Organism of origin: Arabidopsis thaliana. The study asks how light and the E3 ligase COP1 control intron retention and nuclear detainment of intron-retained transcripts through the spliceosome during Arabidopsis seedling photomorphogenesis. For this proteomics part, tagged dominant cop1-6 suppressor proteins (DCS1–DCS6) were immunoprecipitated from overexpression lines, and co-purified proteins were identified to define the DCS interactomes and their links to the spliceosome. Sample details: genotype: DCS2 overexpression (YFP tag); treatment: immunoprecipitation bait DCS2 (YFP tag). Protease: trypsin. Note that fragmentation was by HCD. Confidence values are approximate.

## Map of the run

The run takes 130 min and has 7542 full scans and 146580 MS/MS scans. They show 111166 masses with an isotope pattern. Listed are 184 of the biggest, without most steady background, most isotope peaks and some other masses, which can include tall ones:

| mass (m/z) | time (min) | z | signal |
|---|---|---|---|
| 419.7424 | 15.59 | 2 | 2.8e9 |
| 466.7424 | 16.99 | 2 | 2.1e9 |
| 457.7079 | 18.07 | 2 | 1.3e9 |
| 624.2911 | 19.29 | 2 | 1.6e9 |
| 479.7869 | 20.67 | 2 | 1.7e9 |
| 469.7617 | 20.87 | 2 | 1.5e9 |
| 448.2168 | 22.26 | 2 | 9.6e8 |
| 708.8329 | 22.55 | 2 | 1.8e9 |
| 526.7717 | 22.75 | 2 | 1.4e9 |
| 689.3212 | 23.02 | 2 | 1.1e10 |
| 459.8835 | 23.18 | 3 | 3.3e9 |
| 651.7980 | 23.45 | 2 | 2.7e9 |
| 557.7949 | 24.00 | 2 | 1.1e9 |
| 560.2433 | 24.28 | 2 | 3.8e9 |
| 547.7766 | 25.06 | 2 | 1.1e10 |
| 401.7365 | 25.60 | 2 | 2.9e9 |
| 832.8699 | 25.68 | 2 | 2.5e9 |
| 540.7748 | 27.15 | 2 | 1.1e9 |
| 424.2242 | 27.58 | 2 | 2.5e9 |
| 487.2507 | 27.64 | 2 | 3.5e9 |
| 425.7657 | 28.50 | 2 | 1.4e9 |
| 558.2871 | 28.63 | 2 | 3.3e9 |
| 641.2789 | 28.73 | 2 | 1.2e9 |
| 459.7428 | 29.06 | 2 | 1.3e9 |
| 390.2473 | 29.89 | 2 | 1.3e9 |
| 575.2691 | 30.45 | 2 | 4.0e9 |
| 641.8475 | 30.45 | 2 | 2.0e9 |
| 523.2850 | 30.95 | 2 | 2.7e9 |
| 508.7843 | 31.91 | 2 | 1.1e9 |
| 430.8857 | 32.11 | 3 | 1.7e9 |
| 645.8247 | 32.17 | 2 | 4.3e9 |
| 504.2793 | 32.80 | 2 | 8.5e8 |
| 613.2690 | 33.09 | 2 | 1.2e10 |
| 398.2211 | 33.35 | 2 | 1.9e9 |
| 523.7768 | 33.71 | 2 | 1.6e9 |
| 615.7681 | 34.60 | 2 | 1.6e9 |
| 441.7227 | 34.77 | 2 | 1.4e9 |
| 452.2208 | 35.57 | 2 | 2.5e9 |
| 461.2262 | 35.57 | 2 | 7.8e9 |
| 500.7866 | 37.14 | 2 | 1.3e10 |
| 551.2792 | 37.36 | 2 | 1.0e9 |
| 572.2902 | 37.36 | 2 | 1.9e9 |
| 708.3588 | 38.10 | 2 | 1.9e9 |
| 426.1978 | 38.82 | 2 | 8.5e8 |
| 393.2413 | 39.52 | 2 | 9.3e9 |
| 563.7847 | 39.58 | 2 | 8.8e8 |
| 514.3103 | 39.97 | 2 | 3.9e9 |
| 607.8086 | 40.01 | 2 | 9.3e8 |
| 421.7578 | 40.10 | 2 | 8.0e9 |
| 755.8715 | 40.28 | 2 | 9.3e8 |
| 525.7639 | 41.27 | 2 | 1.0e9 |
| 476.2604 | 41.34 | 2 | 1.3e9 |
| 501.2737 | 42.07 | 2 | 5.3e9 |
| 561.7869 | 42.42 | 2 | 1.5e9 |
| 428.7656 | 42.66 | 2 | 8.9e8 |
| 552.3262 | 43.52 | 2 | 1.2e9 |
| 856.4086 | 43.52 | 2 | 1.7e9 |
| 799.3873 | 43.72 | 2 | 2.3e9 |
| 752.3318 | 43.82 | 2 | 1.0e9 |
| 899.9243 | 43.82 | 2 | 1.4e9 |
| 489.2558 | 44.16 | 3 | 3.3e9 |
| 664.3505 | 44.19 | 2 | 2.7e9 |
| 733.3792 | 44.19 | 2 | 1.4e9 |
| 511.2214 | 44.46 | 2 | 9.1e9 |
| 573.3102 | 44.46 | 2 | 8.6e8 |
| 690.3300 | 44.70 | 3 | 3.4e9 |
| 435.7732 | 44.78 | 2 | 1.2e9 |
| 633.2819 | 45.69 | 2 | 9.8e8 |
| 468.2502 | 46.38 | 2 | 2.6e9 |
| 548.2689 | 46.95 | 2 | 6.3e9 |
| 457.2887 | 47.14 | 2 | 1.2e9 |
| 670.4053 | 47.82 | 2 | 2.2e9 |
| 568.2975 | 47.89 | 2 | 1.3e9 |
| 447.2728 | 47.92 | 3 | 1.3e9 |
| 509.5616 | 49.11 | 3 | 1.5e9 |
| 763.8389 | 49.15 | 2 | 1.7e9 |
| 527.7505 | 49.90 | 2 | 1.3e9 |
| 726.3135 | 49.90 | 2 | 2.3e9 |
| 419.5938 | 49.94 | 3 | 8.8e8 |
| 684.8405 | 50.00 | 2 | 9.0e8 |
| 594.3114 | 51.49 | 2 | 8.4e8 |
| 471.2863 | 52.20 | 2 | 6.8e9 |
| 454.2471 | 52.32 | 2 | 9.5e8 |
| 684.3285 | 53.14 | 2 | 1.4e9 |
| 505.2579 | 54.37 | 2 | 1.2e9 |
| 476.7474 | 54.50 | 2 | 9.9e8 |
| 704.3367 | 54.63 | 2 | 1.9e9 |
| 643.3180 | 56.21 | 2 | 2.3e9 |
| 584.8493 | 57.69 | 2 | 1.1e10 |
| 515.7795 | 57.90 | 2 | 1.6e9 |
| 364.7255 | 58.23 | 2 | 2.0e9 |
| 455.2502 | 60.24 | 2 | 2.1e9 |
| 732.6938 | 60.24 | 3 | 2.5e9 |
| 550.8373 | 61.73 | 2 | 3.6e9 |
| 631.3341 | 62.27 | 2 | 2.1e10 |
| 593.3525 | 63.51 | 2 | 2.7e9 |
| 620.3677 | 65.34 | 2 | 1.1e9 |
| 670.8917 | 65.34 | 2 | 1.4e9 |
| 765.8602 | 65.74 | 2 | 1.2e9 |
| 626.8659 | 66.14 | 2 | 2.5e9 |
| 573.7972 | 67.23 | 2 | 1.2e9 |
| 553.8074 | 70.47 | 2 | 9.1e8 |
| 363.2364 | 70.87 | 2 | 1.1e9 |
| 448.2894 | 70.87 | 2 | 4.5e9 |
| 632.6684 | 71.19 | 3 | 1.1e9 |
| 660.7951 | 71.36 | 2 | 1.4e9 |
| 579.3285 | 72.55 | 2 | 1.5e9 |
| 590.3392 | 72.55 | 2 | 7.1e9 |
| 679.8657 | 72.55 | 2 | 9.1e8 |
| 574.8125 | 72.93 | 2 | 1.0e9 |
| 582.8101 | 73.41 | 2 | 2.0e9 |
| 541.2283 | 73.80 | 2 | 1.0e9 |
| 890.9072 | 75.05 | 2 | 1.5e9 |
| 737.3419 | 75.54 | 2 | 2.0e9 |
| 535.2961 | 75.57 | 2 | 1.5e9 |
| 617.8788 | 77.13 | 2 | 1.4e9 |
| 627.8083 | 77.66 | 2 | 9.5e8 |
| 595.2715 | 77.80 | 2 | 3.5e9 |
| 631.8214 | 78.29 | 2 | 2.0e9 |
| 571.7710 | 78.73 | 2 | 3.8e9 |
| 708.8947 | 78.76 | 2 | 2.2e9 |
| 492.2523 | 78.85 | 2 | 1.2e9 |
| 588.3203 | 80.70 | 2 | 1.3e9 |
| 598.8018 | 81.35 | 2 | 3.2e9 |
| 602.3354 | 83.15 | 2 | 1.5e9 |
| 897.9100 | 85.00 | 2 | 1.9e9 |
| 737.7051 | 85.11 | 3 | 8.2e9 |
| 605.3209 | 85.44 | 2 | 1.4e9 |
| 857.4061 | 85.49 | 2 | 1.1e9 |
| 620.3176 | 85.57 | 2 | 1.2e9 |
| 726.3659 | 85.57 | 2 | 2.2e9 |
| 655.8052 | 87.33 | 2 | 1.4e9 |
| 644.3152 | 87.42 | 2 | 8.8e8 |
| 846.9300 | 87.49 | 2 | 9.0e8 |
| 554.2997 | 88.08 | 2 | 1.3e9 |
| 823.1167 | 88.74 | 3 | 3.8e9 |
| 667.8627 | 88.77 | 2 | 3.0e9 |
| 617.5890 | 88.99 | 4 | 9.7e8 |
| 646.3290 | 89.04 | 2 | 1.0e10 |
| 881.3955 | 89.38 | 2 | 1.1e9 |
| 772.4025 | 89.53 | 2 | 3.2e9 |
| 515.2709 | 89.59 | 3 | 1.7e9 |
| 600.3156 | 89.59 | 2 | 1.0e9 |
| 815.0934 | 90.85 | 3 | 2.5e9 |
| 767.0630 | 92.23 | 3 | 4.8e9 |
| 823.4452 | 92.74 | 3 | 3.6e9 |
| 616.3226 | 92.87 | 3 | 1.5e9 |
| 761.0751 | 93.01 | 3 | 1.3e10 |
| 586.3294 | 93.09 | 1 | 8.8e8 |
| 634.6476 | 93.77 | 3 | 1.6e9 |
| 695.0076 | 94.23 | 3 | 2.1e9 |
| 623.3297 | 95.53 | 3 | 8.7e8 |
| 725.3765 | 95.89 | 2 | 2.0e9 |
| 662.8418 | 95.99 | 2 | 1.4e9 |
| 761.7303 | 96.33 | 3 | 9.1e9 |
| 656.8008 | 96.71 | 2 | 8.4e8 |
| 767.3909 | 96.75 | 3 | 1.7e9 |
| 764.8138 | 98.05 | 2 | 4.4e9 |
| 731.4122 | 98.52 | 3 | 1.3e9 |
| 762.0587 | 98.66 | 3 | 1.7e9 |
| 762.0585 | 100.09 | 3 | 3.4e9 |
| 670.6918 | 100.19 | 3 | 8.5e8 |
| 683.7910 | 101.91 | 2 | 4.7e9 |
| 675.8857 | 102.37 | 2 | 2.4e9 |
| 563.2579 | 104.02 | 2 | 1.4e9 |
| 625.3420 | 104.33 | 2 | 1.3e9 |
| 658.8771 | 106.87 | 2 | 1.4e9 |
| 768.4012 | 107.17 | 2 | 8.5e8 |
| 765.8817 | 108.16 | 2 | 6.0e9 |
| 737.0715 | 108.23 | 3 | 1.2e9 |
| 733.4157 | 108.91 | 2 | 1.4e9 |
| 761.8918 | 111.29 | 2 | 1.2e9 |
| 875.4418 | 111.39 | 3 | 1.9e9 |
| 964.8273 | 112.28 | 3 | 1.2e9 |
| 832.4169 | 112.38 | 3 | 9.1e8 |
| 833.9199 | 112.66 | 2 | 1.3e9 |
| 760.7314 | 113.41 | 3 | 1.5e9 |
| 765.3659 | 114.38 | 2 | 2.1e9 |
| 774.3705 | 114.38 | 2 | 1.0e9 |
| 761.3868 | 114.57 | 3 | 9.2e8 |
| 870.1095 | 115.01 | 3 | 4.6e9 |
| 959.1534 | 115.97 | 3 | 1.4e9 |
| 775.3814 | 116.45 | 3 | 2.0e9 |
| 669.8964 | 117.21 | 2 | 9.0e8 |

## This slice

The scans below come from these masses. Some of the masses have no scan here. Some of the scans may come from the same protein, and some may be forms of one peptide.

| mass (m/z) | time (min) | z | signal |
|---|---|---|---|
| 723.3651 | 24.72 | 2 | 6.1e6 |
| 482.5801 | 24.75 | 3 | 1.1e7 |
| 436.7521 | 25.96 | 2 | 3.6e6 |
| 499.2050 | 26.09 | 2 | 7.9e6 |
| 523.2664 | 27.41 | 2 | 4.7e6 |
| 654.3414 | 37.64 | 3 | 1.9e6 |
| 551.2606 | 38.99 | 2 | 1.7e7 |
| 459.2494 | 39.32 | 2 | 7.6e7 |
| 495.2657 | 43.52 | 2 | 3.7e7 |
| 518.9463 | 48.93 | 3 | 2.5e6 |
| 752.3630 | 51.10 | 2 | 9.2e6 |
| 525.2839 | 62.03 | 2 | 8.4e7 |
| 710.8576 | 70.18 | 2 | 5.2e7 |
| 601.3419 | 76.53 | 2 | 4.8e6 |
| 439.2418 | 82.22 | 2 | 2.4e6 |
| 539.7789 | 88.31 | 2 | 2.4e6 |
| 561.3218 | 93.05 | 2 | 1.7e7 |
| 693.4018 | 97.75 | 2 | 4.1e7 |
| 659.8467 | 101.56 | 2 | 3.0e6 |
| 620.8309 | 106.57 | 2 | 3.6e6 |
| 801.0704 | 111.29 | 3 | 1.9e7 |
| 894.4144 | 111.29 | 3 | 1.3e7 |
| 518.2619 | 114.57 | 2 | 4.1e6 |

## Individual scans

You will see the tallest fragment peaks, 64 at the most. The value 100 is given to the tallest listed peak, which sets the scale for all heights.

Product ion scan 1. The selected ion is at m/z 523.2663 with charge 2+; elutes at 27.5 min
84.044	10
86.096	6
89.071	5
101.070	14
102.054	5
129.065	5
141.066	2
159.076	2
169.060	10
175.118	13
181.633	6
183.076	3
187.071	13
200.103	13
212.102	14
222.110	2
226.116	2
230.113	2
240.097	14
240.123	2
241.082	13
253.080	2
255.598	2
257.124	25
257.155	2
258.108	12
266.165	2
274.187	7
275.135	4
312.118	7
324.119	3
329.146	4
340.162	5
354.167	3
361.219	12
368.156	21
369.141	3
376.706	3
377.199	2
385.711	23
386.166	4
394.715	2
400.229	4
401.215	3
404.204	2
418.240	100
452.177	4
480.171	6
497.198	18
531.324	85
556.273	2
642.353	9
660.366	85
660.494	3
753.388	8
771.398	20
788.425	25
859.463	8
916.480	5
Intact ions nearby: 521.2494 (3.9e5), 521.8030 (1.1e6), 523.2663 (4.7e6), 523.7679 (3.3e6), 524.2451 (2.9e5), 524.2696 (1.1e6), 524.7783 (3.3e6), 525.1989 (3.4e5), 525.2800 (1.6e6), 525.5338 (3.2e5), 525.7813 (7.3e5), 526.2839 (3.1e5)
Sequence: EGAQELGSVR (0.99)
Source protein: Callose synthase 12 (CALS12, Q9ZT82)
Identified fragments:
m/z 175.12: y1
m/z 274.19: y2
m/z 361.22: y3
m/z 418.24: y4
m/z 531.32: y5
m/z 266.17: y5(2+)
m/z 660.37: y6
m/z 788.43: y7
m/z 394.72: y7(2+)
m/z 859.46: y8
m/z 916.48: y9
m/z 187.07: b2
m/z 258.11: b3
m/z 386.17: b4
m/z 400.23: y4-18
m/z 401.22: y4-17
m/z 642.35: y6-18
m/z 771.40: y7-17
m/z 385.71: y7-18(2+)
m/z 169.06: b2-18
m/z 240.10: b3-18
m/z 368.16: b4-18
m/z 369.14: b4-17
m/z 497.20: b5-18
m/z 102.05: a1
m/z 159.08: a2
m/z 230.11: a3
m/z 129.07: int GA
m/z 200.10: int AQ
m/z 257.12: int GAQ
m/z 329.15: int AQE
m/z 84.04: Imm-E-18
m/z 86.10: Imm-L/I
m/z 101.07: Imm-Q

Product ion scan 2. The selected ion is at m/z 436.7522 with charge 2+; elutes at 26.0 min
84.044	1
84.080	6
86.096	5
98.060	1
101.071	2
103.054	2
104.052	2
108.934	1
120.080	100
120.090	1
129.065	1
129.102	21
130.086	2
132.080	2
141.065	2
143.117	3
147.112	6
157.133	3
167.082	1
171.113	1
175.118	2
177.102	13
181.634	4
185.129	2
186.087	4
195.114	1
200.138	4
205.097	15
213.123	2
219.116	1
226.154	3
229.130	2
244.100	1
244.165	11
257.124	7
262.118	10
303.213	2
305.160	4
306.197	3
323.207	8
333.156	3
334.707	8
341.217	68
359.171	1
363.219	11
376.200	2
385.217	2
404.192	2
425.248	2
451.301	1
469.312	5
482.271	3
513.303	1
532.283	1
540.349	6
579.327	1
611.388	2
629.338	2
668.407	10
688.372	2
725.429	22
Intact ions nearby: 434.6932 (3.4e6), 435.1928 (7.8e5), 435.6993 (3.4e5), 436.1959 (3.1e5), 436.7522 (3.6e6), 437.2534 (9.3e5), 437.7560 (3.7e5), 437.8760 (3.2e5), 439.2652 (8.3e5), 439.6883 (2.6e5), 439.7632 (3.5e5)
Sequence: FGGAAKPPK (0.99)
Source protein: Phosphoribulokinase, chloroplastic (At1g32060, P25697)
Identified fragments:
m/z 147.11: y1
m/z 244.17: y2
m/z 341.22: y3
m/z 469.31: y4
m/z 540.35: y5
m/z 611.39: y6
m/z 306.20: y6(2+)
m/z 668.41: y7
m/z 334.71: y7(2+)
m/z 725.43: y8
m/z 363.22: y8(2+)
m/z 205.10: b2
m/z 262.12: b3
m/z 333.16: b4
m/z 404.19: b5
m/z 532.28: b6
m/z 629.34: b7
m/z 129.10: y1-18
m/z 130.09: y1-17
m/z 226.15: y2-18
m/z 323.21: y3-18
m/z 451.30: y4-18
m/z 177.10: a2
m/z 305.16: a4
m/z 376.20: a5
m/z 101.07: int GA-28
m/z 129.07: int GA
m/z 186.09: int GGA
m/z 195.11: int PP
m/z 200.14: int AK
m/z 257.12: int GGAA
m/z 84.08: Imm-K-17
m/z 120.08: Imm-F

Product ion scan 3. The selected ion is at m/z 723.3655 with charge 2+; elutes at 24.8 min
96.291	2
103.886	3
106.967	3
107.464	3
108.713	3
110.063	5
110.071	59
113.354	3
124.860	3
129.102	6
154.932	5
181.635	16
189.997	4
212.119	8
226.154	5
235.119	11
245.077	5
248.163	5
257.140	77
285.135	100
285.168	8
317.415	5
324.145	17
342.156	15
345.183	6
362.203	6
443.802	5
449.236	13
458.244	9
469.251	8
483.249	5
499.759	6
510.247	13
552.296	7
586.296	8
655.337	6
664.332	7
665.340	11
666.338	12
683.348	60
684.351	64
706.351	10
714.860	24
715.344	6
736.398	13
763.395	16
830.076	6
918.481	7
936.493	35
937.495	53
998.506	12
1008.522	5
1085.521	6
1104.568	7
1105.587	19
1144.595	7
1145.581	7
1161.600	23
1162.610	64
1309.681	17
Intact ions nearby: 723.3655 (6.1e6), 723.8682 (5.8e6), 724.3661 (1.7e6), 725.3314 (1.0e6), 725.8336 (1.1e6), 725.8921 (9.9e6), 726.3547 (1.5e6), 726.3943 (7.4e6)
Sequence: HFGPAPGVPHSNTK (0.99)
Source protein: Large ribosomal subunit protein eL18x (RPL18C, Q940B0)
Identified fragments:
m/z 248.16: y2
m/z 362.20: y3
m/z 449.24: y4
m/z 586.30: y5
m/z 683.35: y6
m/z 936.49: y9
m/z 1161.60: y12
m/z 285.14: b2
m/z 342.16: b3
m/z 510.25: b5
m/z 763.40: b8
m/z 129.10: y1-18
m/z 665.34: y6-18
m/z 918.48: y9-18
m/z 324.15: b3-18
m/z 257.14: a2
m/z 714.86: parent-17(2+)
m/z 235.12: int PH
m/z 110.07: Imm-H

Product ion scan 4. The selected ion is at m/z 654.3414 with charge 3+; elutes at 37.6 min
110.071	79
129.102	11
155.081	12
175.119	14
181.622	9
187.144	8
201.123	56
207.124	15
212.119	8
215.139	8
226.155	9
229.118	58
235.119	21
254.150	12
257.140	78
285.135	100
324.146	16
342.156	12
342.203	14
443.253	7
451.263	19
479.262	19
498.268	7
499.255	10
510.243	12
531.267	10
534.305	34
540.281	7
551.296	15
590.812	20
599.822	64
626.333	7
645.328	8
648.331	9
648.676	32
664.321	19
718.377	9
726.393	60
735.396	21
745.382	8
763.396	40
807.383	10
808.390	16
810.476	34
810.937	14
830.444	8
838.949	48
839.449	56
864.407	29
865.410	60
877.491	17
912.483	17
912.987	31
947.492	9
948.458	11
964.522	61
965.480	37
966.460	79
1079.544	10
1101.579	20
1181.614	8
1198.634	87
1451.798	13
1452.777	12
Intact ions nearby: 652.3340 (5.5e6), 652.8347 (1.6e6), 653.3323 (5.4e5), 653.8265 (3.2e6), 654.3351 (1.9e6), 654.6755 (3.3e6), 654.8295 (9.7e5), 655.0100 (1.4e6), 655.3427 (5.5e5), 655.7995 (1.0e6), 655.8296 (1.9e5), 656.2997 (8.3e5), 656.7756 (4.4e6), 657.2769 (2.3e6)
Compared with scan 3, the neutral mass is about 515.29 Da heavier. The peaks in common include scan 3's b2, b3, b5 and b8. Shifted by that mass: scan 3's y3 to 877.49 (y7 here), y4 to 964.52 (y8 here), y5 to 1101.58 (y9 here), y6 to 1198.63 (y10 here).
Sequence: HFGPAPGVPHSNTKPYVR (0.99)
Source protein: Large ribosomal subunit protein eL18x (RPL18C, Q940B0)
Identified fragments:
m/z 175.12: y1
m/z 534.31: y4
m/z 877.49: y7
m/z 964.52: y8
m/z 1101.58: y9
m/z 551.30: y9(2+)
m/z 1198.63: y10
m/z 599.82: y10(2+)
m/z 726.39: y13(2+)
m/z 838.95: y16(2+)
m/z 912.48: y17(2+)
m/z 285.14: b2
m/z 342.16: b3
m/z 510.24: b5
m/z 664.32: b7
m/z 763.40: b8
m/z 499.26: b10(2+)
m/z 947.49: y8-17
m/z 1181.61: y10-17
m/z 590.81: y10-18(2+)
m/z 324.15: b3-18
m/z 745.38: b8-18
m/z 257.14: a2
m/z 735.40: a8
m/z 155.08: int GP
m/z 207.12: int PH-28
m/z 226.16: int KP
m/z 235.12: int PH
m/z 254.15: int PGV
m/z 110.07: Imm-H
m/z 839.45: y16(2+) isotope
m/z 912.99: y17(2+) isotope
Probable co-eluting peptide: DLLTGGGNETTTK, charge 2, m/z 653.83; its peaks: b2 229.12, b3 342.20, b4 443.25, y8 807.38, y9 864.41

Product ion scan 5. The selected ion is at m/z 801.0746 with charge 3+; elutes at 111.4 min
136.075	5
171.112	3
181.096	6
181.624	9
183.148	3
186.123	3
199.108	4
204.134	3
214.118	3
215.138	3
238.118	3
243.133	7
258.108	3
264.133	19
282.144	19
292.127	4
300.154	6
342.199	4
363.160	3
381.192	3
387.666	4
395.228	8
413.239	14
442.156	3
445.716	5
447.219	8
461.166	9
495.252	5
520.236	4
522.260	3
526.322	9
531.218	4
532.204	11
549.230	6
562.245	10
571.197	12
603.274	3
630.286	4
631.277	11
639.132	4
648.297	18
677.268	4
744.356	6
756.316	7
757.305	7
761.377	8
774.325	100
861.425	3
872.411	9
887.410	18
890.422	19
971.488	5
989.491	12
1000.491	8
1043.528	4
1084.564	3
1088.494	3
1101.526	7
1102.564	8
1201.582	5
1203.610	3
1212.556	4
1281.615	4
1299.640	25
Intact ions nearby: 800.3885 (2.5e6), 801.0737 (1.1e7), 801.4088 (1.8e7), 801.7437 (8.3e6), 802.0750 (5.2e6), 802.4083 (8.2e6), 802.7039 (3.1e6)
Sequence: QYADAVIEVLPTTLIPDDNEGK (0.99)
Source protein: Phosphoribulokinase, chloroplastic (At1g32060, P25697)
Identified fragments:
m/z 204.13: y2
m/z 447.22: y4
m/z 562.25: y5
m/z 677.27: y6
m/z 774.33: y7
m/z 387.67: y7(2+)
m/z 887.41: y8
m/z 1000.49: y9
m/z 1299.64: y12
m/z 292.13: b2
m/z 549.23: b5
m/z 648.30: b6
m/z 761.38: b7
m/z 890.42: b8
m/z 989.49: b9
m/z 1102.56: b10
m/z 186.12: y2-18
m/z 756.32: y7-18
m/z 757.31: y7-17
m/z 461.17: b4-17
m/z 531.22: b5-18
m/z 532.20: b5-17
m/z 630.29: b6-18
m/z 631.28: b6-17
m/z 744.36: b7-17
m/z 872.41: b8-18
m/z 971.49: b9-18
m/z 1084.56: b10-18
m/z 264.13: a2
m/z 171.11: int AV
m/z 181.10: int PT-18
m/z 199.11: int PT
m/z 215.14: int TL
m/z 243.13: int IE
m/z 258.11: int ADA
m/z 282.14: int PTT-18
m/z 300.15: int PTT
m/z 342.20: int VIE
m/z 413.24: int AVIE
m/z 442.16: int PDDN
m/z 526.32: int PTTLI
m/z 571.20: int PDDNE
m/z 136.08: Imm-Y

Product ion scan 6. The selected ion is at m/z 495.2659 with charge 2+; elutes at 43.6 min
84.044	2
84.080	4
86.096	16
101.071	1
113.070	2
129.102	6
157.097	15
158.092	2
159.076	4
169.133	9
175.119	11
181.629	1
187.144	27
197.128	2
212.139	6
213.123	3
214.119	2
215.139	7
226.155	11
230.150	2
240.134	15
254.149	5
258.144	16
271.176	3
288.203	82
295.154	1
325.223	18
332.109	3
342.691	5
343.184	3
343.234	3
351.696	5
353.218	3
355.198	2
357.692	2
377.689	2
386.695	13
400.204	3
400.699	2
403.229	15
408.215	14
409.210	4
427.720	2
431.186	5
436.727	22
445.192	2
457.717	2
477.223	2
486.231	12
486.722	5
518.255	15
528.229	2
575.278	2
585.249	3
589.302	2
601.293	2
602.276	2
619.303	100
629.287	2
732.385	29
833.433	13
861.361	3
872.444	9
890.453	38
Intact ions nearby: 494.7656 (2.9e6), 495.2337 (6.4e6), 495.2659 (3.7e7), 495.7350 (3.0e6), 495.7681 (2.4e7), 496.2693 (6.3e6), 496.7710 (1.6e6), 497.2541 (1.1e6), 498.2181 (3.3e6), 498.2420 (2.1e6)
Sequence: VGTITDDLR (0.99)
Source protein: Large ribosomal subunit protein eL18x (RPL18C, Q940B0) (or a close relative)
Identified fragments:
m/z 175.12: y1
m/z 288.20: y2
m/z 403.23: y3
m/z 518.26: y4
m/z 619.30: y5
m/z 732.39: y6
m/z 833.43: y7
m/z 890.45: y8
m/z 157.10: b2
m/z 258.14: b3
m/z 158.09: y1-17
m/z 271.18: y2-17
m/z 601.29: y5-18
m/z 602.28: y5-17
m/z 357.69: y6-18(2+)
m/z 408.22: y7-18(2+)
m/z 872.44: y8-18
m/z 436.73: y8-18(2+)
m/z 240.13: b3-18
m/z 353.22: b4-18
m/z 129.10: a2
m/z 230.15: a3
m/z 159.08: int GT
m/z 187.14: int TI-28
m/z 197.13: int TI-18
m/z 215.14: int TI
m/z 332.11: int TDD
m/z 445.19: int ITDD
m/z 86.10: Imm-L/I

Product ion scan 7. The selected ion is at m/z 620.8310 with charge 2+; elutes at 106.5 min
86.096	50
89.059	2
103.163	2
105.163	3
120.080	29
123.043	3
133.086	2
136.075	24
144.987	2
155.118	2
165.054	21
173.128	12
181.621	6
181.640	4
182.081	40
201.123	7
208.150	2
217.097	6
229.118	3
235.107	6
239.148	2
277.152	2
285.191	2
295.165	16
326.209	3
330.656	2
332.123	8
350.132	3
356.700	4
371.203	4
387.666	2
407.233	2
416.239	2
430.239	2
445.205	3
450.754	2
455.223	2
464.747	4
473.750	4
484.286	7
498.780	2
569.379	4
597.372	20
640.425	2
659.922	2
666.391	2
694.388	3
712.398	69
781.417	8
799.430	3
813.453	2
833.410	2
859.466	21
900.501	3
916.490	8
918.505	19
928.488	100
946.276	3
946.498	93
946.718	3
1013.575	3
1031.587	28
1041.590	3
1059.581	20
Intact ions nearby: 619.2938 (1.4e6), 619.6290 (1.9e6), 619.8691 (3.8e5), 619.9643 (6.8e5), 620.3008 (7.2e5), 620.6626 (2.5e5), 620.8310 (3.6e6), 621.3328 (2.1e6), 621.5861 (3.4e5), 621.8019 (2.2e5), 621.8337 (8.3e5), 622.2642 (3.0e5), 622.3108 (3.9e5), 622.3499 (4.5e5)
Sequence: VRDLLDFSIY (0.99)
Source protein: Phosphoribulokinase, chloroplastic (At1g32060, P25697)
Identified fragments:
m/z 182.08: y1
m/z 295.17: y2
m/z 371.20: b3
m/z 484.29: b4
m/z 597.37: b5
m/z 712.40: b6
m/z 356.70: b6(2+)
m/z 859.47: b7
m/z 430.24: b7(2+)
m/z 946.50: b8
m/z 473.75: b8(2+)
m/z 1059.58: b9
m/z 277.15: y2-18
m/z 239.15: b2-17
m/z 694.39: b6-18
m/z 928.49: b8-18
m/z 464.75: b8-18(2+)
m/z 569.38: a5
m/z 918.51: a8
m/z 1031.59: a9
m/z 173.13: int SI-28
m/z 201.12: int SI
m/z 217.10: int FS-18
m/z 229.12: int DL
m/z 235.11: int FS
m/z 332.12: int DFS-18
m/z 350.13: int DFS
m/z 86.10: Imm-L/I
m/z 120.08: Imm-F
m/z 136.08: Imm-Y

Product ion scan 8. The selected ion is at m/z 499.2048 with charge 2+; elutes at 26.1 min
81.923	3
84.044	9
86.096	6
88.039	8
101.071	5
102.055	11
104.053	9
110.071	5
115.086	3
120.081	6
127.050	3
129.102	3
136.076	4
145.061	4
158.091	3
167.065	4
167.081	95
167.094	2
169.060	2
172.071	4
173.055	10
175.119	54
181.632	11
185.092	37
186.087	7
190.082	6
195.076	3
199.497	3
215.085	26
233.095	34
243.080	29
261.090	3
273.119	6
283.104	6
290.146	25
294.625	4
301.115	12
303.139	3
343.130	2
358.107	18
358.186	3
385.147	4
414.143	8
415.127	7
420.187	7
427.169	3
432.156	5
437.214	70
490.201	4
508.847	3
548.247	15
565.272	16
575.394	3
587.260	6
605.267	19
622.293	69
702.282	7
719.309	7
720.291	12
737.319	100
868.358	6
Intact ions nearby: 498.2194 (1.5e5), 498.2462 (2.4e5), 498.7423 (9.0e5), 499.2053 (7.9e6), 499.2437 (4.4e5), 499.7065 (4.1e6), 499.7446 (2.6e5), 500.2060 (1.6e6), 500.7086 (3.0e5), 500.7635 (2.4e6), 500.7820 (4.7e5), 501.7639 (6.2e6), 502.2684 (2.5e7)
Sequence: EMDGQFDR (0.99)
Source protein: Phosphoribulokinase, chloroplastic (At1g32060, P25697)
Identified fragments:
m/z 175.12: y1
m/z 290.15: y2
m/z 437.21: y3
m/z 565.27: y4
m/z 622.29: y5
m/z 737.32: y6
m/z 868.36: y7
m/z 261.09: b2
m/z 158.09: y1-17
m/z 273.12: y2-17
m/z 420.19: y3-17
m/z 548.25: y4-17
m/z 605.27: y5-17
m/z 303.14: y5-17(2+)
m/z 719.31: y6-18
m/z 720.29: y6-17
m/z 243.08: b2-18
m/z 358.11: b3-18
m/z 415.13: b4-18
m/z 102.06: a1
m/z 233.10: a2
m/z 490.20: parent-18(2+)
m/z 145.06: int DG-28
m/z 173.06: int DG
m/z 186.09: int GQ
m/z 301.12: int DGQ
m/z 432.16: int MDGQ
m/z 84.04: Imm-E-18
m/z 88.04: Imm-D
m/z 101.07: Imm-Q
m/z 104.05: Imm-M
m/z 120.08: Imm-F

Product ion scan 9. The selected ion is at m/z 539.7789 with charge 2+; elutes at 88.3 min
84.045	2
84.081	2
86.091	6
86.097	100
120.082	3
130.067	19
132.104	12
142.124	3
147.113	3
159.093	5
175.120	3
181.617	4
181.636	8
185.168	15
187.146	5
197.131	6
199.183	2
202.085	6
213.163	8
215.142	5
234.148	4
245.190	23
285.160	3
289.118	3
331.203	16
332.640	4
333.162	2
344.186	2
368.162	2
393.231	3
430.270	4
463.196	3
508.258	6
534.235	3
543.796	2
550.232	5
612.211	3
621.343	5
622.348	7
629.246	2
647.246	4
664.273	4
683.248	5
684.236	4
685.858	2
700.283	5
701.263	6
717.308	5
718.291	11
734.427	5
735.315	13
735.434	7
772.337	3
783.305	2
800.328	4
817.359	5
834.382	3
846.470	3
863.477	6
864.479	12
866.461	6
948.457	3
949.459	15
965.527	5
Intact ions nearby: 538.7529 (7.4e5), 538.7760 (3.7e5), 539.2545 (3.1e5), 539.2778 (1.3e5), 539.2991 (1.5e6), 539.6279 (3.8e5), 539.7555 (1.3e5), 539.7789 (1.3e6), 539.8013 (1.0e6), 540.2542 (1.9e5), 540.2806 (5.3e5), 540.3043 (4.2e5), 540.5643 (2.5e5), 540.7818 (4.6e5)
Sequence: SNSNFNAVIL (0.99)
Source protein: Large ribosomal subunit protein eL18x (RPL18C, Q940B0)
Identified fragments:
m/z 132.10: y1
m/z 245.19: y2
m/z 202.09: b2
m/z 289.12: b3
m/z 550.23: b5
m/z 664.27: b6
m/z 735.32: b7
m/z 834.38: b8
m/z 647.25: b6-17
m/z 717.31: b7-18
m/z 718.29: b7-17
m/z 817.36: b8-17
m/z 185.17: int VI-28
m/z 213.16: int VI
m/z 285.16: int NAV
m/z 333.16: int FNA
m/z 463.20: int NSNF
m/z 86.10: Imm-L/I
m/z 120.08: Imm-F

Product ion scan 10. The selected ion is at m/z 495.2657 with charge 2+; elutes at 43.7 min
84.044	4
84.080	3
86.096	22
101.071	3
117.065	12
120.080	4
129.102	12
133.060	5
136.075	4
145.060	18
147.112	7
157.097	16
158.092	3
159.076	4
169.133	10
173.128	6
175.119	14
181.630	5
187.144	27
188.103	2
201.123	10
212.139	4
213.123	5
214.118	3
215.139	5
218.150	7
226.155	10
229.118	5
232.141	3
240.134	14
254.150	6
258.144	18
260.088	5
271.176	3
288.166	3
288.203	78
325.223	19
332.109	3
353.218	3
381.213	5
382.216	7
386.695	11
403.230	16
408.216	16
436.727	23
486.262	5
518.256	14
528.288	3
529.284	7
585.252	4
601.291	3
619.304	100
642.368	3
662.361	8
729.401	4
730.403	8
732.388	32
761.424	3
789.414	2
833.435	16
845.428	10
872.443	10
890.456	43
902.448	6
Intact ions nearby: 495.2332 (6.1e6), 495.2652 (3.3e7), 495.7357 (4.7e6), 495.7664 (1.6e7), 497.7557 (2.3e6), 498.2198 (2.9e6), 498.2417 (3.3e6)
The same precursor as scan 6 and at about the same time. Recurring here: scan 6's y1, y2, y3, y4, y5, y6, y7 and y8.
Sequence: VGTITDDLR (0.99)
Source protein: Large ribosomal subunit protein eL18x (RPL18C, Q940B0) (or a close relative)
Identified fragments:
m/z 175.12: y1
m/z 288.20: y2
m/z 403.23: y3
m/z 518.26: y4
m/z 619.30: y5
m/z 732.39: y6
m/z 833.44: y7
m/z 890.46: y8
m/z 157.10: b2
m/z 258.14: b3
m/z 158.09: y1-17
m/z 271.18: y2-17
m/z 601.29: y5-18
m/z 408.22: y7-18(2+)
m/z 872.44: y8-18
m/z 436.73: y8-18(2+)
m/z 240.13: b3-18
m/z 353.22: b4-18
m/z 129.10: a2
m/z 486.26: parent-18(2+)
m/z 159.08: int GT
m/z 187.14: int TI-28
m/z 201.12: int DL-28
m/z 215.14: int TI
m/z 229.12: int DL
m/z 332.11: int TDD
m/z 86.10: Imm-L/I

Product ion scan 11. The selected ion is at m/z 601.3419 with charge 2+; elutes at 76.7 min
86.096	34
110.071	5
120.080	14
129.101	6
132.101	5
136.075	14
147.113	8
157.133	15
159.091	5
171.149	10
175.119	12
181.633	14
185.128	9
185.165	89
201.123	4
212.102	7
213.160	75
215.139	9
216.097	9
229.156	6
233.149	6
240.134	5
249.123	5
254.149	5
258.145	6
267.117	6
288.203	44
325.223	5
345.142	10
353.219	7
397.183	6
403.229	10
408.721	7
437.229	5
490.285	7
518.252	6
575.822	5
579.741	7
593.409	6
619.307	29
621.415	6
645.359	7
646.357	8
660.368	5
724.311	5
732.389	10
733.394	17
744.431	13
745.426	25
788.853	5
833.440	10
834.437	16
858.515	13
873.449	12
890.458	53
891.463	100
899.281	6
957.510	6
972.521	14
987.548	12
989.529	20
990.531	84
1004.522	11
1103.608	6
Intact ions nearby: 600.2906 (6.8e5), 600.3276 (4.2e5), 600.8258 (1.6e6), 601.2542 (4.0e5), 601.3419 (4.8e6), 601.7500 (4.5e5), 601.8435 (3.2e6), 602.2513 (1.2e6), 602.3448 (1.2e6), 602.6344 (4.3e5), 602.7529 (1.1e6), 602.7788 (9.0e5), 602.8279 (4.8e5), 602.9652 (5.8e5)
Compared with scan 6, this peptide measures about 212.15 Da heavier. Shared peaks include that scan's y1, y2, y3, y4, y5, y6, y7 and y8.
Sequence: VLVGTITDDLR (0.99)
Source protein: Large ribosomal subunit protein eL18x (RPL18C, Q940B0) (or a close relative)
Identified fragments:
m/z 175.12: y1
m/z 288.20: y2
m/z 403.23: y3
m/z 518.25: y4
m/z 619.31: y5
m/z 732.39: y6
m/z 833.44: y7
m/z 890.46: y8
m/z 989.53: y9
m/z 213.16: b2
m/z 185.17: a2
m/z 240.13: int VGT-18
m/z 258.15: int VGT
m/z 86.10: Imm-L/I

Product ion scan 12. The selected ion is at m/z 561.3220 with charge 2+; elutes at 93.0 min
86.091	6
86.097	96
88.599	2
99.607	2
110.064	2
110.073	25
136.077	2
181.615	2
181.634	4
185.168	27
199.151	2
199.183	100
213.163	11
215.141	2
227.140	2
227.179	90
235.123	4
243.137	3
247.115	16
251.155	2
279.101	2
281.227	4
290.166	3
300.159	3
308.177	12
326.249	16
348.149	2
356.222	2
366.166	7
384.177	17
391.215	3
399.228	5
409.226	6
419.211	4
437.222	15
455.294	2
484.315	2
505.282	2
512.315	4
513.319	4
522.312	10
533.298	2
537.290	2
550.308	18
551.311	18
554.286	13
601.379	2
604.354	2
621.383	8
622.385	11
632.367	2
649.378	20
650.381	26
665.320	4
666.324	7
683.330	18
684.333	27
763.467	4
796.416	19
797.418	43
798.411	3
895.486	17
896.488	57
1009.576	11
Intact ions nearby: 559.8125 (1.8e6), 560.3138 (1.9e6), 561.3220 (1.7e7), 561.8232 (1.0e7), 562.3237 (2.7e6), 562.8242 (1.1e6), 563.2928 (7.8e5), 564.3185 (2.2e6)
Sequence: ILVIEGLHPM (0.99)
Source protein: Phosphoribulokinase, chloroplastic (At1g32060, P25697)
Identified fragments:
m/z 247.12: y2
m/z 384.18: y3
m/z 554.29: y5
m/z 683.33: y6
m/z 796.42: y7
m/z 895.49: y8
m/z 227.18: b2
m/z 326.25: b3
m/z 366.17: y3-18
m/z 665.32: y6-18
m/z 199.18: a2
m/z 185.17: int LV-28
m/z 213.16: int LV
m/z 215.14: int IE-28
m/z 235.12: int HP
m/z 243.14: int IE
m/z 251.16: int LH
m/z 300.16: int IEG
m/z 308.18: int GLH
m/z 399.23: int VIEG
m/z 437.22: int EGLH
m/z 455.29: int LVIE
m/z 86.10: Imm-L/I
m/z 110.07: Imm-H

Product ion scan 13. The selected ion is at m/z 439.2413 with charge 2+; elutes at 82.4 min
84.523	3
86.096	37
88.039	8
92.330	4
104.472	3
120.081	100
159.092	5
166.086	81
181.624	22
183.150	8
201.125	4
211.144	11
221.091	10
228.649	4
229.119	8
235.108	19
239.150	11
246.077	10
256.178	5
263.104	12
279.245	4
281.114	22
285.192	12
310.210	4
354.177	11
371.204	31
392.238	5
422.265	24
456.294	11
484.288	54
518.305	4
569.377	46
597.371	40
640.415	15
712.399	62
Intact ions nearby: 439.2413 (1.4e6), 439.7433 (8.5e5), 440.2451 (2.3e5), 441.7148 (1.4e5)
Against scan 7, this peptide measures about 363.18 Da lighter. Shared peaks include that scan's b3, b4, b5 and b6.
Sequence: VRDLLDF (0.98)
Source protein: Phosphoribulokinase, chloroplastic (At1g32060, P25697)
Identified fragments:
m/z 166.09: y1
m/z 281.11: y2
m/z 256.18: b2
m/z 371.20: b3
m/z 484.29: b4
m/z 597.37: b5
m/z 712.40: b6
m/z 263.10: y2-18
m/z 239.15: b2-17
m/z 354.18: b3-17
m/z 456.29: a4
m/z 569.38: a5
m/z 201.13: int DL-28
m/z 229.12: int DL
m/z 86.10: Imm-L/I
m/z 88.04: Imm-D
m/z 120.08: Imm-F

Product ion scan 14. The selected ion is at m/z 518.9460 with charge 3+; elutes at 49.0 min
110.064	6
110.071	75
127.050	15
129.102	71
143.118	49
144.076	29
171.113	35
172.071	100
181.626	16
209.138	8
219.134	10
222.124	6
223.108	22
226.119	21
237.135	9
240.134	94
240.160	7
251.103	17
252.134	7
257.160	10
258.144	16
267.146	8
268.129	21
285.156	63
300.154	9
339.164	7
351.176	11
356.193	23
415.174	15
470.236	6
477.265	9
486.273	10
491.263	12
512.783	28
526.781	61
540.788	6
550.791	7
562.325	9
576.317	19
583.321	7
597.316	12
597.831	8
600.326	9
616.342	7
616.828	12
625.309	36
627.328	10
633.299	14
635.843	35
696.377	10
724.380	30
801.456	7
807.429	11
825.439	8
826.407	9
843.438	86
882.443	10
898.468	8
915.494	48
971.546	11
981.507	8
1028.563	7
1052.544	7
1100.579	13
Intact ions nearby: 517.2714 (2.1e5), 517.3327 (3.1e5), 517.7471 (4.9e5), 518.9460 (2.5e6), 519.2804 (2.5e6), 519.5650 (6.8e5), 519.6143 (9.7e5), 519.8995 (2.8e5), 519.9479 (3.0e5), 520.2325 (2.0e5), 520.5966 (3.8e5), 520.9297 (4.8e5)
Sequence: NGIAVEKPIYNHVT (0.99)
Source protein: Phosphoribulokinase, chloroplastic (At1g32060, P25697)
Identified fragments:
m/z 219.13: y2
m/z 470.24: y4
m/z 633.30: y5
m/z 843.44: y7
m/z 486.27: y8(2+)
m/z 1100.58: y9
m/z 550.79: y9(2+)
m/z 635.84: y11(2+)
m/z 172.07: b2
m/z 285.16: b3
m/z 356.19: b4
m/z 600.33: b11(2+)
m/z 826.41: y7-17
m/z 477.27: y8-18(2+)
m/z 627.33: y11-17(2+)
m/z 267.15: b3-18
m/z 268.13: b3-17
m/z 339.16: b4-17
m/z 144.08: a2
m/z 257.16: a3
m/z 143.12: int GI-28
m/z 171.11: int GI
m/z 209.14: int HV-28
m/z 237.14: int HV
m/z 240.13: int EK-18
m/z 258.14: int EK
m/z 300.15: int AVE
m/z 351.18: int NHV
m/z 415.17: int YNH
m/z 625.31: int PIYNH
m/z 724.38: int PIYNHV
m/z 110.07: Imm-H

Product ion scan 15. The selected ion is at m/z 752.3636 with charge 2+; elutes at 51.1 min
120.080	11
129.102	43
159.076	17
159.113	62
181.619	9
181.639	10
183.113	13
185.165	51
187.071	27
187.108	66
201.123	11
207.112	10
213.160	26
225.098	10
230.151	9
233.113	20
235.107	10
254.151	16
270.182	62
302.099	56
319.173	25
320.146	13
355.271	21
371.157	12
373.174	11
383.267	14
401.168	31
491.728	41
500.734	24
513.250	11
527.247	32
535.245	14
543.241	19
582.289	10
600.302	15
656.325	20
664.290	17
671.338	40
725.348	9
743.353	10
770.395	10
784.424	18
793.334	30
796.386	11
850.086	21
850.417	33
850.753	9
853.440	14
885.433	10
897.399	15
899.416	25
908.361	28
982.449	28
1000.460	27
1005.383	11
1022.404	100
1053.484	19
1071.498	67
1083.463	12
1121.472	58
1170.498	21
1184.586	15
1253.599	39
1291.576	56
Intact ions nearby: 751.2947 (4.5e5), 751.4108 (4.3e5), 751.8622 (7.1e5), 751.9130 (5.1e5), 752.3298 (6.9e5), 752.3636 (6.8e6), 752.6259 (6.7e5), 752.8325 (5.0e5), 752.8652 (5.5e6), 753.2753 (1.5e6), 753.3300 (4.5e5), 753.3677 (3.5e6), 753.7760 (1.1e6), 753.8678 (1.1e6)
Sequence: LVGLVNDEETDSGR (0.99)
Source protein: Callose synthase 12 (CALS12, Q9ZT82)
Identified fragments:
m/z 319.17: y3
m/z 535.25: y5
m/z 664.29: y6
m/z 793.33: y7
m/z 908.36: y8
m/z 1022.40: y9
m/z 1121.47: y10
m/z 1291.58: y12
m/z 213.16: b2
m/z 270.18: b3
m/z 383.27: b4
m/z 1005.38: y9-17
m/z 185.17: a2
m/z 355.27: a4

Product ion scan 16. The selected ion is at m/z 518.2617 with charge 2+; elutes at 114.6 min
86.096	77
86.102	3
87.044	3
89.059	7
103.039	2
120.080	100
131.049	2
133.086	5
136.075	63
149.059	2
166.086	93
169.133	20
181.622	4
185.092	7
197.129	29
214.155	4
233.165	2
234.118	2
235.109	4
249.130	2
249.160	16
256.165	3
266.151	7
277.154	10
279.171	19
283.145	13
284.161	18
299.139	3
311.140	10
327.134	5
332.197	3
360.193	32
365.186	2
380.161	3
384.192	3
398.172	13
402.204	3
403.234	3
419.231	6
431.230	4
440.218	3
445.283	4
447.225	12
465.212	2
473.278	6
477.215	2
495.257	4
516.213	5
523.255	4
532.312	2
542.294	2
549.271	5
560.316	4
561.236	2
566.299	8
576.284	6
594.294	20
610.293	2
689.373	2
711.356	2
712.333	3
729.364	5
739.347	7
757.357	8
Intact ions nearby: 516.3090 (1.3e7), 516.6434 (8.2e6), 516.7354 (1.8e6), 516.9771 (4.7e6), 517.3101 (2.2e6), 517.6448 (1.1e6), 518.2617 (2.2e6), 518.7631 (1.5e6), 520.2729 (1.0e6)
Sequence: YFSPVYLF (0.95)
Source protein: Phosphoribulokinase, chloroplastic (At1g32060, P25697)
Identified fragments:
m/z 166.09: y1
m/z 279.17: y2
m/z 311.14: b2
m/z 398.17: b3
m/z 594.29: b5
m/z 757.36: b6
m/z 380.16: b3-18
m/z 477.22: b4-18
m/z 576.28: b5-18
m/z 739.35: b6-18
m/z 283.15: a2
m/z 566.30: a5
m/z 729.36: a6
m/z 169.13: int PV-28
m/z 185.09: int SP
m/z 197.13: int PV
m/z 235.11: int FS
m/z 249.16: int YL-28
m/z 266.15: int SPV-18
m/z 277.15: int YL
m/z 284.16: int SPV
m/z 360.19: int PVY
m/z 431.23: int FSPV
m/z 447.23: int SPVY
m/z 473.28: int PVYL
m/z 86.10: Imm-L/I
m/z 120.08: Imm-F
m/z 136.08: Imm-Y

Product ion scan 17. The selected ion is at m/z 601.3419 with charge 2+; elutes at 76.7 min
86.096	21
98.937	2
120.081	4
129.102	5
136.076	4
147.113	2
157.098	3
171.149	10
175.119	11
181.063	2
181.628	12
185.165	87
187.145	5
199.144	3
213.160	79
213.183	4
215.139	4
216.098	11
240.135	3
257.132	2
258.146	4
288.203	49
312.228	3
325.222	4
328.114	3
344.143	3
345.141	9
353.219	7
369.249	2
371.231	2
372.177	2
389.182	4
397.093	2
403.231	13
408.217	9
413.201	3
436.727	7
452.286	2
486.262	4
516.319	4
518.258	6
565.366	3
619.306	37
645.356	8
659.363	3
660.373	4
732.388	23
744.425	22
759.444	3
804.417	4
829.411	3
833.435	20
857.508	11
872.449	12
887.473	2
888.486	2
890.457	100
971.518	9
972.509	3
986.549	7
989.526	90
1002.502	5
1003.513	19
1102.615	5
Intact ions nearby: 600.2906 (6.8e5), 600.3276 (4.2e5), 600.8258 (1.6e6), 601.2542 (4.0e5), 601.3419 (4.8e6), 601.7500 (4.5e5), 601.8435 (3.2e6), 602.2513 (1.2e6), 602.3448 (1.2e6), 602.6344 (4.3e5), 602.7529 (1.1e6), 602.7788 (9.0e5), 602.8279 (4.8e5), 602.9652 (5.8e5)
Same precursor as scan 11 and at about the same time. Recurring here: that scan's y2, y3, y4, y5, y6, y7, y8 and y9.
Sequence: VLVGTITDDLR (0.99)
Source protein: Large ribosomal subunit protein eL18x (RPL18C, Q940B0) (or a close relative)
Identified fragments:
m/z 175.12: y1
m/z 288.20: y2
m/z 403.23: y3
m/z 518.26: y4
m/z 619.31: y5
m/z 732.39: y6
m/z 833.44: y7
m/z 890.46: y8
m/z 989.53: y9
m/z 1102.62: y10
m/z 213.16: b2
m/z 312.23: b3
m/z 369.25: b4
m/z 408.22: y7-18(2+)
m/z 872.45: y8-18
m/z 436.73: y8-18(2+)
m/z 971.52: y9-18
m/z 972.51: y9-17
m/z 486.26: y9-18(2+)
m/z 452.29: b5-18
m/z 565.37: b6-18
m/z 185.17: a2
m/z 129.10: int VG-28
m/z 157.10: int VG
m/z 187.15: int TI-28
m/z 215.14: int TI
m/z 240.14: int VGT-18
m/z 258.15: int VGT
m/z 344.14: int DDL
m/z 371.23: int LVGT
m/z 86.10: Imm-L/I

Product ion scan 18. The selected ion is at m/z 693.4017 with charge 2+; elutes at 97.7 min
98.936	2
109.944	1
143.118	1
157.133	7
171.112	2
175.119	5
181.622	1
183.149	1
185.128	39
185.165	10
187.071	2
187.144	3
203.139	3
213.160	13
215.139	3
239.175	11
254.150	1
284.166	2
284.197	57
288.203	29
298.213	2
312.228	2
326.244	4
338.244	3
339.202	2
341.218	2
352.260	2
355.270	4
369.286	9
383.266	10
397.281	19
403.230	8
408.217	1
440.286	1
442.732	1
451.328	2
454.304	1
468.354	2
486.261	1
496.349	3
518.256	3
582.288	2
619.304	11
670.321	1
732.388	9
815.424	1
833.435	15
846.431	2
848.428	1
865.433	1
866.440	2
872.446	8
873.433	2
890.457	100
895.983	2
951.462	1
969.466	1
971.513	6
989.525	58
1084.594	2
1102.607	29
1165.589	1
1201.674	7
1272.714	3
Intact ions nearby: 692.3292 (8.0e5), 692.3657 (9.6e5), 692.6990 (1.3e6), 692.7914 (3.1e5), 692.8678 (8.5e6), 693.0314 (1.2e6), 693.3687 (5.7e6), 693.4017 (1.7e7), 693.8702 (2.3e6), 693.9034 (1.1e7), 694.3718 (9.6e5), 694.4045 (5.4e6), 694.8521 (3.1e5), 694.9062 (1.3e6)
Compared with scan 11, this peptide measures about 184.12 Da heavier. The peaks in common include scan 11's y2, y3, y4, y5, y6, y7, y8 and y9. Shifted by that mass: scan 11's b2 to 397.28 (b4 here).
Sequence: IAVLVGTITDDLR (0.99)
Source protein: Large ribosomal subunit protein eL18x (RPL18C, Q940B0) (or a close relative)
Identified fragments:
m/z 175.12: y1
m/z 288.20: y2
m/z 403.23: y3
m/z 518.26: y4
m/z 619.30: y5
m/z 732.39: y6
m/z 833.44: y7
m/z 890.46: y8
m/z 989.53: y9
m/z 1102.61: y10
m/z 1201.67: y11
m/z 1272.71: y12
m/z 185.13: b2
m/z 284.20: b3
m/z 397.28: b4
m/z 496.35: b5
m/z 815.42: y7-18
m/z 408.22: y7-18(2+)
m/z 872.45: y8-18
m/z 873.43: y8-17
m/z 971.51: y9-18
m/z 486.26: y9-18(2+)
m/z 1084.59: y10-18
m/z 157.13: a2
m/z 369.29: a4
m/z 468.35: a5
m/z 143.12: int AV-28
m/z 171.11: int AV
m/z 185.17: int VL-28
m/z 187.14: int TI-28
m/z 213.16: int VL
m/z 215.14: int TI
m/z 312.23: int VLV
m/z 383.27: int AVLV

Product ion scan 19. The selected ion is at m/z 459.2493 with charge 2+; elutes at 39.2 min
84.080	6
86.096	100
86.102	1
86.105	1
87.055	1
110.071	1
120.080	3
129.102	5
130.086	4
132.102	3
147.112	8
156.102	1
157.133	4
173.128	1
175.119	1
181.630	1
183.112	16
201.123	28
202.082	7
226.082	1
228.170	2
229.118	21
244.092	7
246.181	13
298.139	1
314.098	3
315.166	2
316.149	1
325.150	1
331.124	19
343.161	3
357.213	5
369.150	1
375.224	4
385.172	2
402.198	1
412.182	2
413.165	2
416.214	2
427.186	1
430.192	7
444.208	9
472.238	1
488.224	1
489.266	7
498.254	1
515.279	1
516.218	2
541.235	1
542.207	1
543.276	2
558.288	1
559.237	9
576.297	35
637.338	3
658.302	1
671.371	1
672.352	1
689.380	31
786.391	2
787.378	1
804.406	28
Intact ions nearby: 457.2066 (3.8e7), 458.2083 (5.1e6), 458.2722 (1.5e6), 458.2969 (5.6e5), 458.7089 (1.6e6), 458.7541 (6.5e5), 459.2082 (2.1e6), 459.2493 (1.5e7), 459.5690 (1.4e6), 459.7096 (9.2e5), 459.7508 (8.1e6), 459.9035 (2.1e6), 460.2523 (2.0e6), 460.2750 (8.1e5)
Sequence: LDISNEVK (0.99)
Source protein: Phosphoribulokinase, chloroplastic (At1g32060, P25697)
Identified fragments:
m/z 147.11: y1
m/z 246.18: y2
m/z 375.22: y3
m/z 489.27: y4
m/z 576.30: y5
m/z 689.38: y6
m/z 804.41: y7
m/z 229.12: b2
m/z 543.28: b5
m/z 129.10: y1-18
m/z 130.09: y1-17
m/z 228.17: y2-18
m/z 357.21: y3-18
m/z 472.24: y4-17
m/z 558.29: y5-18
m/z 671.37: y6-18
m/z 672.35: y6-17
m/z 786.39: y7-18
m/z 787.38: y7-17
m/z 201.12: a2
m/z 515.28: a5
m/z 202.08: int SN
m/z 226.08: int NE-18
m/z 244.09: int NE
m/z 298.14: int DIS-18
m/z 315.17: int ISN
m/z 316.15: int DIS
m/z 325.15: int NEV-18
m/z 331.12: int SNE
m/z 343.16: int NEV
m/z 430.19: int DISN
m/z 444.21: int ISNE
m/z 84.08: Imm-K-17
m/z 86.10: Imm-L/I
m/z 87.06: Imm-N

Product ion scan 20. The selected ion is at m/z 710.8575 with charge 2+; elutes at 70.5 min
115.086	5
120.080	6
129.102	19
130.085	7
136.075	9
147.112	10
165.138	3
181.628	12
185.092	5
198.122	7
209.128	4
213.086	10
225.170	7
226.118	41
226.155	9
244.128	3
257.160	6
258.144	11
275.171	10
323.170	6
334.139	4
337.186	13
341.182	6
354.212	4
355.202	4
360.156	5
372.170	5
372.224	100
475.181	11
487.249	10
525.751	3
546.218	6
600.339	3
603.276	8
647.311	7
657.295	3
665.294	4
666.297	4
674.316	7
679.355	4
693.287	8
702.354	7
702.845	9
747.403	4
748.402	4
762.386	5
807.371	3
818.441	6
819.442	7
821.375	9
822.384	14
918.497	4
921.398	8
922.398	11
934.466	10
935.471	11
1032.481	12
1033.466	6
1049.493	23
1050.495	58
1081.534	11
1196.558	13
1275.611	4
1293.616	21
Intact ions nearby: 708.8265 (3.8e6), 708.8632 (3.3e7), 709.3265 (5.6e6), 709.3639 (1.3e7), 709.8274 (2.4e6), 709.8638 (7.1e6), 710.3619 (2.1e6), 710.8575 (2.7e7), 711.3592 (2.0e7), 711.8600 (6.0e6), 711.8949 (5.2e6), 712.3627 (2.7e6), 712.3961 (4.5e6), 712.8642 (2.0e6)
Sequence: KPDFDAFIDPQK (0.99)
Source protein: Phosphoribulokinase, chloroplastic (At1g32060, P25697)
Identified fragments:
m/z 147.11: y1
m/z 275.17: y2
m/z 372.22: y3
m/z 487.25: y4
m/z 600.34: y5
m/z 747.40: y6
m/z 818.44: y7
m/z 226.16: b2
m/z 341.18: b3
m/z 603.28: b5
m/z 674.32: b6
m/z 821.38: b7
m/z 934.47: b8
m/z 1049.49: b9
m/z 129.10: y1-18
m/z 130.09: y1-17
m/z 257.16: y2-18
m/z 258.14: y2-17
m/z 354.21: y3-18
m/z 209.13: b2-17
m/z 323.17: b3-18
m/z 185.09: int PD-28
m/z 198.12: int PQ-28
m/z 213.09: int PD
m/z 226.12: int PQ
m/z 334.14: int FDA
m/z 360.16: int PDF
m/z 475.18: int PDFD
m/z 546.22: int PDFDA
m/z 693.29: int PDFDAF
m/z 120.08: Imm-F
m/z 935.47: b8 isotope

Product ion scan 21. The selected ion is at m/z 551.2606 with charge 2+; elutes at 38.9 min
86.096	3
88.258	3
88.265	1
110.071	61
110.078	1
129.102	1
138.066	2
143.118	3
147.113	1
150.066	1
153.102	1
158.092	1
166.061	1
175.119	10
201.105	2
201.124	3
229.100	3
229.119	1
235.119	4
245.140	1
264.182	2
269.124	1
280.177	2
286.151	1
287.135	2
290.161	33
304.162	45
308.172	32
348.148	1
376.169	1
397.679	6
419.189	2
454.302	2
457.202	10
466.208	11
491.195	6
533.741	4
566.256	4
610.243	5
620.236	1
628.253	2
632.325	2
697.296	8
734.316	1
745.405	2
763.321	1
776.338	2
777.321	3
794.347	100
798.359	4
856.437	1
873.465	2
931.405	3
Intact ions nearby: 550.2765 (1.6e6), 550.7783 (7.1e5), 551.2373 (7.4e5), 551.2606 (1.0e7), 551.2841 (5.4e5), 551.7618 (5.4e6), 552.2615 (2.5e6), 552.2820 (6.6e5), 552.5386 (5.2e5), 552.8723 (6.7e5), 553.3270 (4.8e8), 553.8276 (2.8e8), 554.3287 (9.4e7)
Sequence: GLHPMFDER (0.99)
Source protein: Phosphoribulokinase, chloroplastic (At1g32060, P25697)
Identified fragments:
m/z 175.12: y1
m/z 304.16: y2
m/z 419.19: y3
m/z 566.26: y4
m/z 697.30: y5
m/z 794.35: y6
m/z 397.68: y6(2+)
m/z 931.41: y7
m/z 466.21: y7(2+)
m/z 308.17: b3
m/z 798.36: b7
m/z 158.09: y1-17
m/z 286.15: y2-18
m/z 287.14: y2-17
m/z 776.34: y6-18
m/z 777.32: y6-17
m/z 457.20: y7-18(2+)
m/z 153.10: b2-18
m/z 290.16: b3-18
m/z 143.12: a2
m/z 280.18: a3
m/z 201.11: int PM-28
m/z 229.10: int PM
m/z 235.12: int HP
m/z 376.17: int PMF
m/z 491.20: int PMFD
m/z 620.24: int PMFDE
m/z 86.10: Imm-L/I
m/z 110.07: Imm-H

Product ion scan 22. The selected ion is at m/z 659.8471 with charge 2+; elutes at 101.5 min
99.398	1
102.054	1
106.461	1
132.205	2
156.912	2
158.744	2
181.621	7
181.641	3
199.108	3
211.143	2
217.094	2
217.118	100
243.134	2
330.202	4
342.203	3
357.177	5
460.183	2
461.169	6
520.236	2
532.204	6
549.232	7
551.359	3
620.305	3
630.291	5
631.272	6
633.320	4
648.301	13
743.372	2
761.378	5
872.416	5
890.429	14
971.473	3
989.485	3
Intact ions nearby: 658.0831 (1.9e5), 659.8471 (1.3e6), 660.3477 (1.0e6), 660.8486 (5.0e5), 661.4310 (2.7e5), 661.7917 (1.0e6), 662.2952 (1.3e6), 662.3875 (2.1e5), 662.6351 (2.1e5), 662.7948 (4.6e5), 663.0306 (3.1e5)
Relative to scan 5, the neutral mass is about 1082.52 Da lighter. Shared peaks include scan 5's b5, b6, b7, b8 and b9. Moved by the same mass: that scan's y12 to 217.12 (y2 here).
Sequence: QYADAVIEVLPT (0.99)
Source protein: Phosphoribulokinase, chloroplastic (At1g32060, P25697)
Identified fragments:
m/z 217.12: y2
m/z 330.20: y3
m/z 549.23: b5
m/z 648.30: b6
m/z 761.38: b7
m/z 890.43: b8
m/z 989.49: b9
m/z 102.05: y1-18
m/z 199.11: y2-18
m/z 460.18: b4-18
m/z 461.17: b4-17
m/z 532.20: b5-17
m/z 630.29: b6-18
m/z 631.27: b6-17
m/z 743.37: b7-18
m/z 872.42: b8-18
m/z 971.47: b9-18
m/z 620.31: a6
m/z 211.14: int LP
m/z 243.13: int IE
m/z 342.20: int VIE
m/z 357.18: int ADAV

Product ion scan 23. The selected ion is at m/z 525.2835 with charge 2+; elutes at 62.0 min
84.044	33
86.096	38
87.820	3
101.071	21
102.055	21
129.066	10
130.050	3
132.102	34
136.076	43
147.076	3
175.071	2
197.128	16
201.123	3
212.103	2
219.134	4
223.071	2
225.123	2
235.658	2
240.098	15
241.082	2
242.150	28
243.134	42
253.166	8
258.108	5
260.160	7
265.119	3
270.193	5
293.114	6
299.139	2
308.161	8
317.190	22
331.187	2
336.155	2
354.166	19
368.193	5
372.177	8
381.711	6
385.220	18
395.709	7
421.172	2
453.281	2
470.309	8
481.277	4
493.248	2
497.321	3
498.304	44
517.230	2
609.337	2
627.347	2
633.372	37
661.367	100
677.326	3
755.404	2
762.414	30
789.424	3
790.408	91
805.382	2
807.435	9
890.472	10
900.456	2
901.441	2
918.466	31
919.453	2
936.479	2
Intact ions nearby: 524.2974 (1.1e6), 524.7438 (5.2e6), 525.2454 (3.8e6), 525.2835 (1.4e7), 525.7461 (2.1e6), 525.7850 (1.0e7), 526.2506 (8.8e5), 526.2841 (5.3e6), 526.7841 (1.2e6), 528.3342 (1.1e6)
Sequence: IRDLYEQL (0.99)
Source protein: Phosphoribulokinase, chloroplastic (At1g32060, P25697)
Identified fragments:
m/z 132.10: y1
m/z 260.16: y2
m/z 936.48: y7
m/z 270.19: b2
m/z 385.22: b3
m/z 498.30: b4
m/z 661.37: b5
m/z 331.19: b5(2+)
m/z 790.41: b6
m/z 395.71: b6(2+)
m/z 918.47: b7
m/z 242.15: y2-18
m/z 243.13: y2-17
m/z 372.18: y3-17
m/z 919.45: y7-17
m/z 253.17: b2-17
m/z 368.19: b3-17
m/z 481.28: b4-17
m/z 900.46: b7-18
m/z 901.44: b7-17
m/z 470.31: a4
m/z 633.37: a5
m/z 762.41: a6
m/z 890.47: a7
m/z 240.10: int EQ-18
m/z 258.11: int EQ
m/z 265.12: int YE-28
m/z 293.11: int YE
m/z 421.17: int YEQ
m/z 84.04: Imm-E-18
m/z 86.10: Imm-L/I
m/z 101.07: Imm-Q
m/z 102.06: Imm-E
m/z 136.08: Imm-Y

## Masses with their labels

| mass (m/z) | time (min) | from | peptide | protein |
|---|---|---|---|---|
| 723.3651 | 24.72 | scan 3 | HFGPAPGVPHSNTK | RPL18C |
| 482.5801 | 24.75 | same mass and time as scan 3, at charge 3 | HFGPAPGVPHSNTK | RPL18C |
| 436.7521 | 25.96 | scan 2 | FGGAAKPPK | At1g32060 |
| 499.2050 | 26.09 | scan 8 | EMDGQFDR | At1g32060 |
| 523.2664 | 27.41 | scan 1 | EGAQELGSVR | CALS12 |
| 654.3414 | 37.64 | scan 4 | HFGPAPGVPHSNTKPYVR | RPL18C |
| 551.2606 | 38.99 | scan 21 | GLHPMFDER | At1g32060 |
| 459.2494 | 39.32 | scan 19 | LDISNEVK | At1g32060 |
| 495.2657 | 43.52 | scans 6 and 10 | VGTITDDLR | RPL18C (or a close relative) |
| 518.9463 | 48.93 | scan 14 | NGIAVEKPIYNHVT | At1g32060 |
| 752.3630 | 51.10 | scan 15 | LVGLVNDEETDSGR | CALS12 |
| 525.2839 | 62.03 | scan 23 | IRDLYEQL | At1g32060 |
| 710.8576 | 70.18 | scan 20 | KPDFDAFIDPQK | At1g32060 |
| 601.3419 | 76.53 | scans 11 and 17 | VLVGTITDDLR | RPL18C (or a close relative) |
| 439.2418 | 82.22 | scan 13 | VRDLLDF | At1g32060 |
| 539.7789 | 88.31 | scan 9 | SNSNFNAVIL | RPL18C |
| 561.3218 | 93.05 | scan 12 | ILVIEGLHPM | At1g32060 |
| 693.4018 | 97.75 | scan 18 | IAVLVGTITDDLR | RPL18C (or a close relative) |
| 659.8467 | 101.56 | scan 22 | QYADAVIEVLPT | At1g32060 |
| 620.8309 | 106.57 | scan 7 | VRDLLDFSIY | At1g32060 |
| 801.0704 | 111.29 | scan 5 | QYADAVIEVLPTTLIPDDNEGK | At1g32060 |
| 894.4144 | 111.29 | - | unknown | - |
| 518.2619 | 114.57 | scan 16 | YFSPVYLF | At1g32060 |

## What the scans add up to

- Scans 1 and 15: 2 peptides of Callose synthase 12 (CALS12, Q9ZT82). These scans cover residues 788-801 and 1017-1026 of its 1780 residues.
- Scans 2, 5, 7, 8, 12, 13, 14, 16, 19, 20, 21, 22 and 23: 13 peptides of Phosphoribulokinase, chloroplastic (At1g32060, P25697). These scans cover residues 74-82, 139-152, 166-197, 224-257, 271-278, 318-325 and 375-382 of its 395 residues.
- Scans 3, 4, 6, 9, 10, 11, 17 and 18: 6 peptides of Large ribosomal subunit protein eL18x (RPL18C, Q940B0). These scans cover residues 40-49, 78-90 and 150-167 of its 187 residues. 3 of the peptides could also come from a close relative.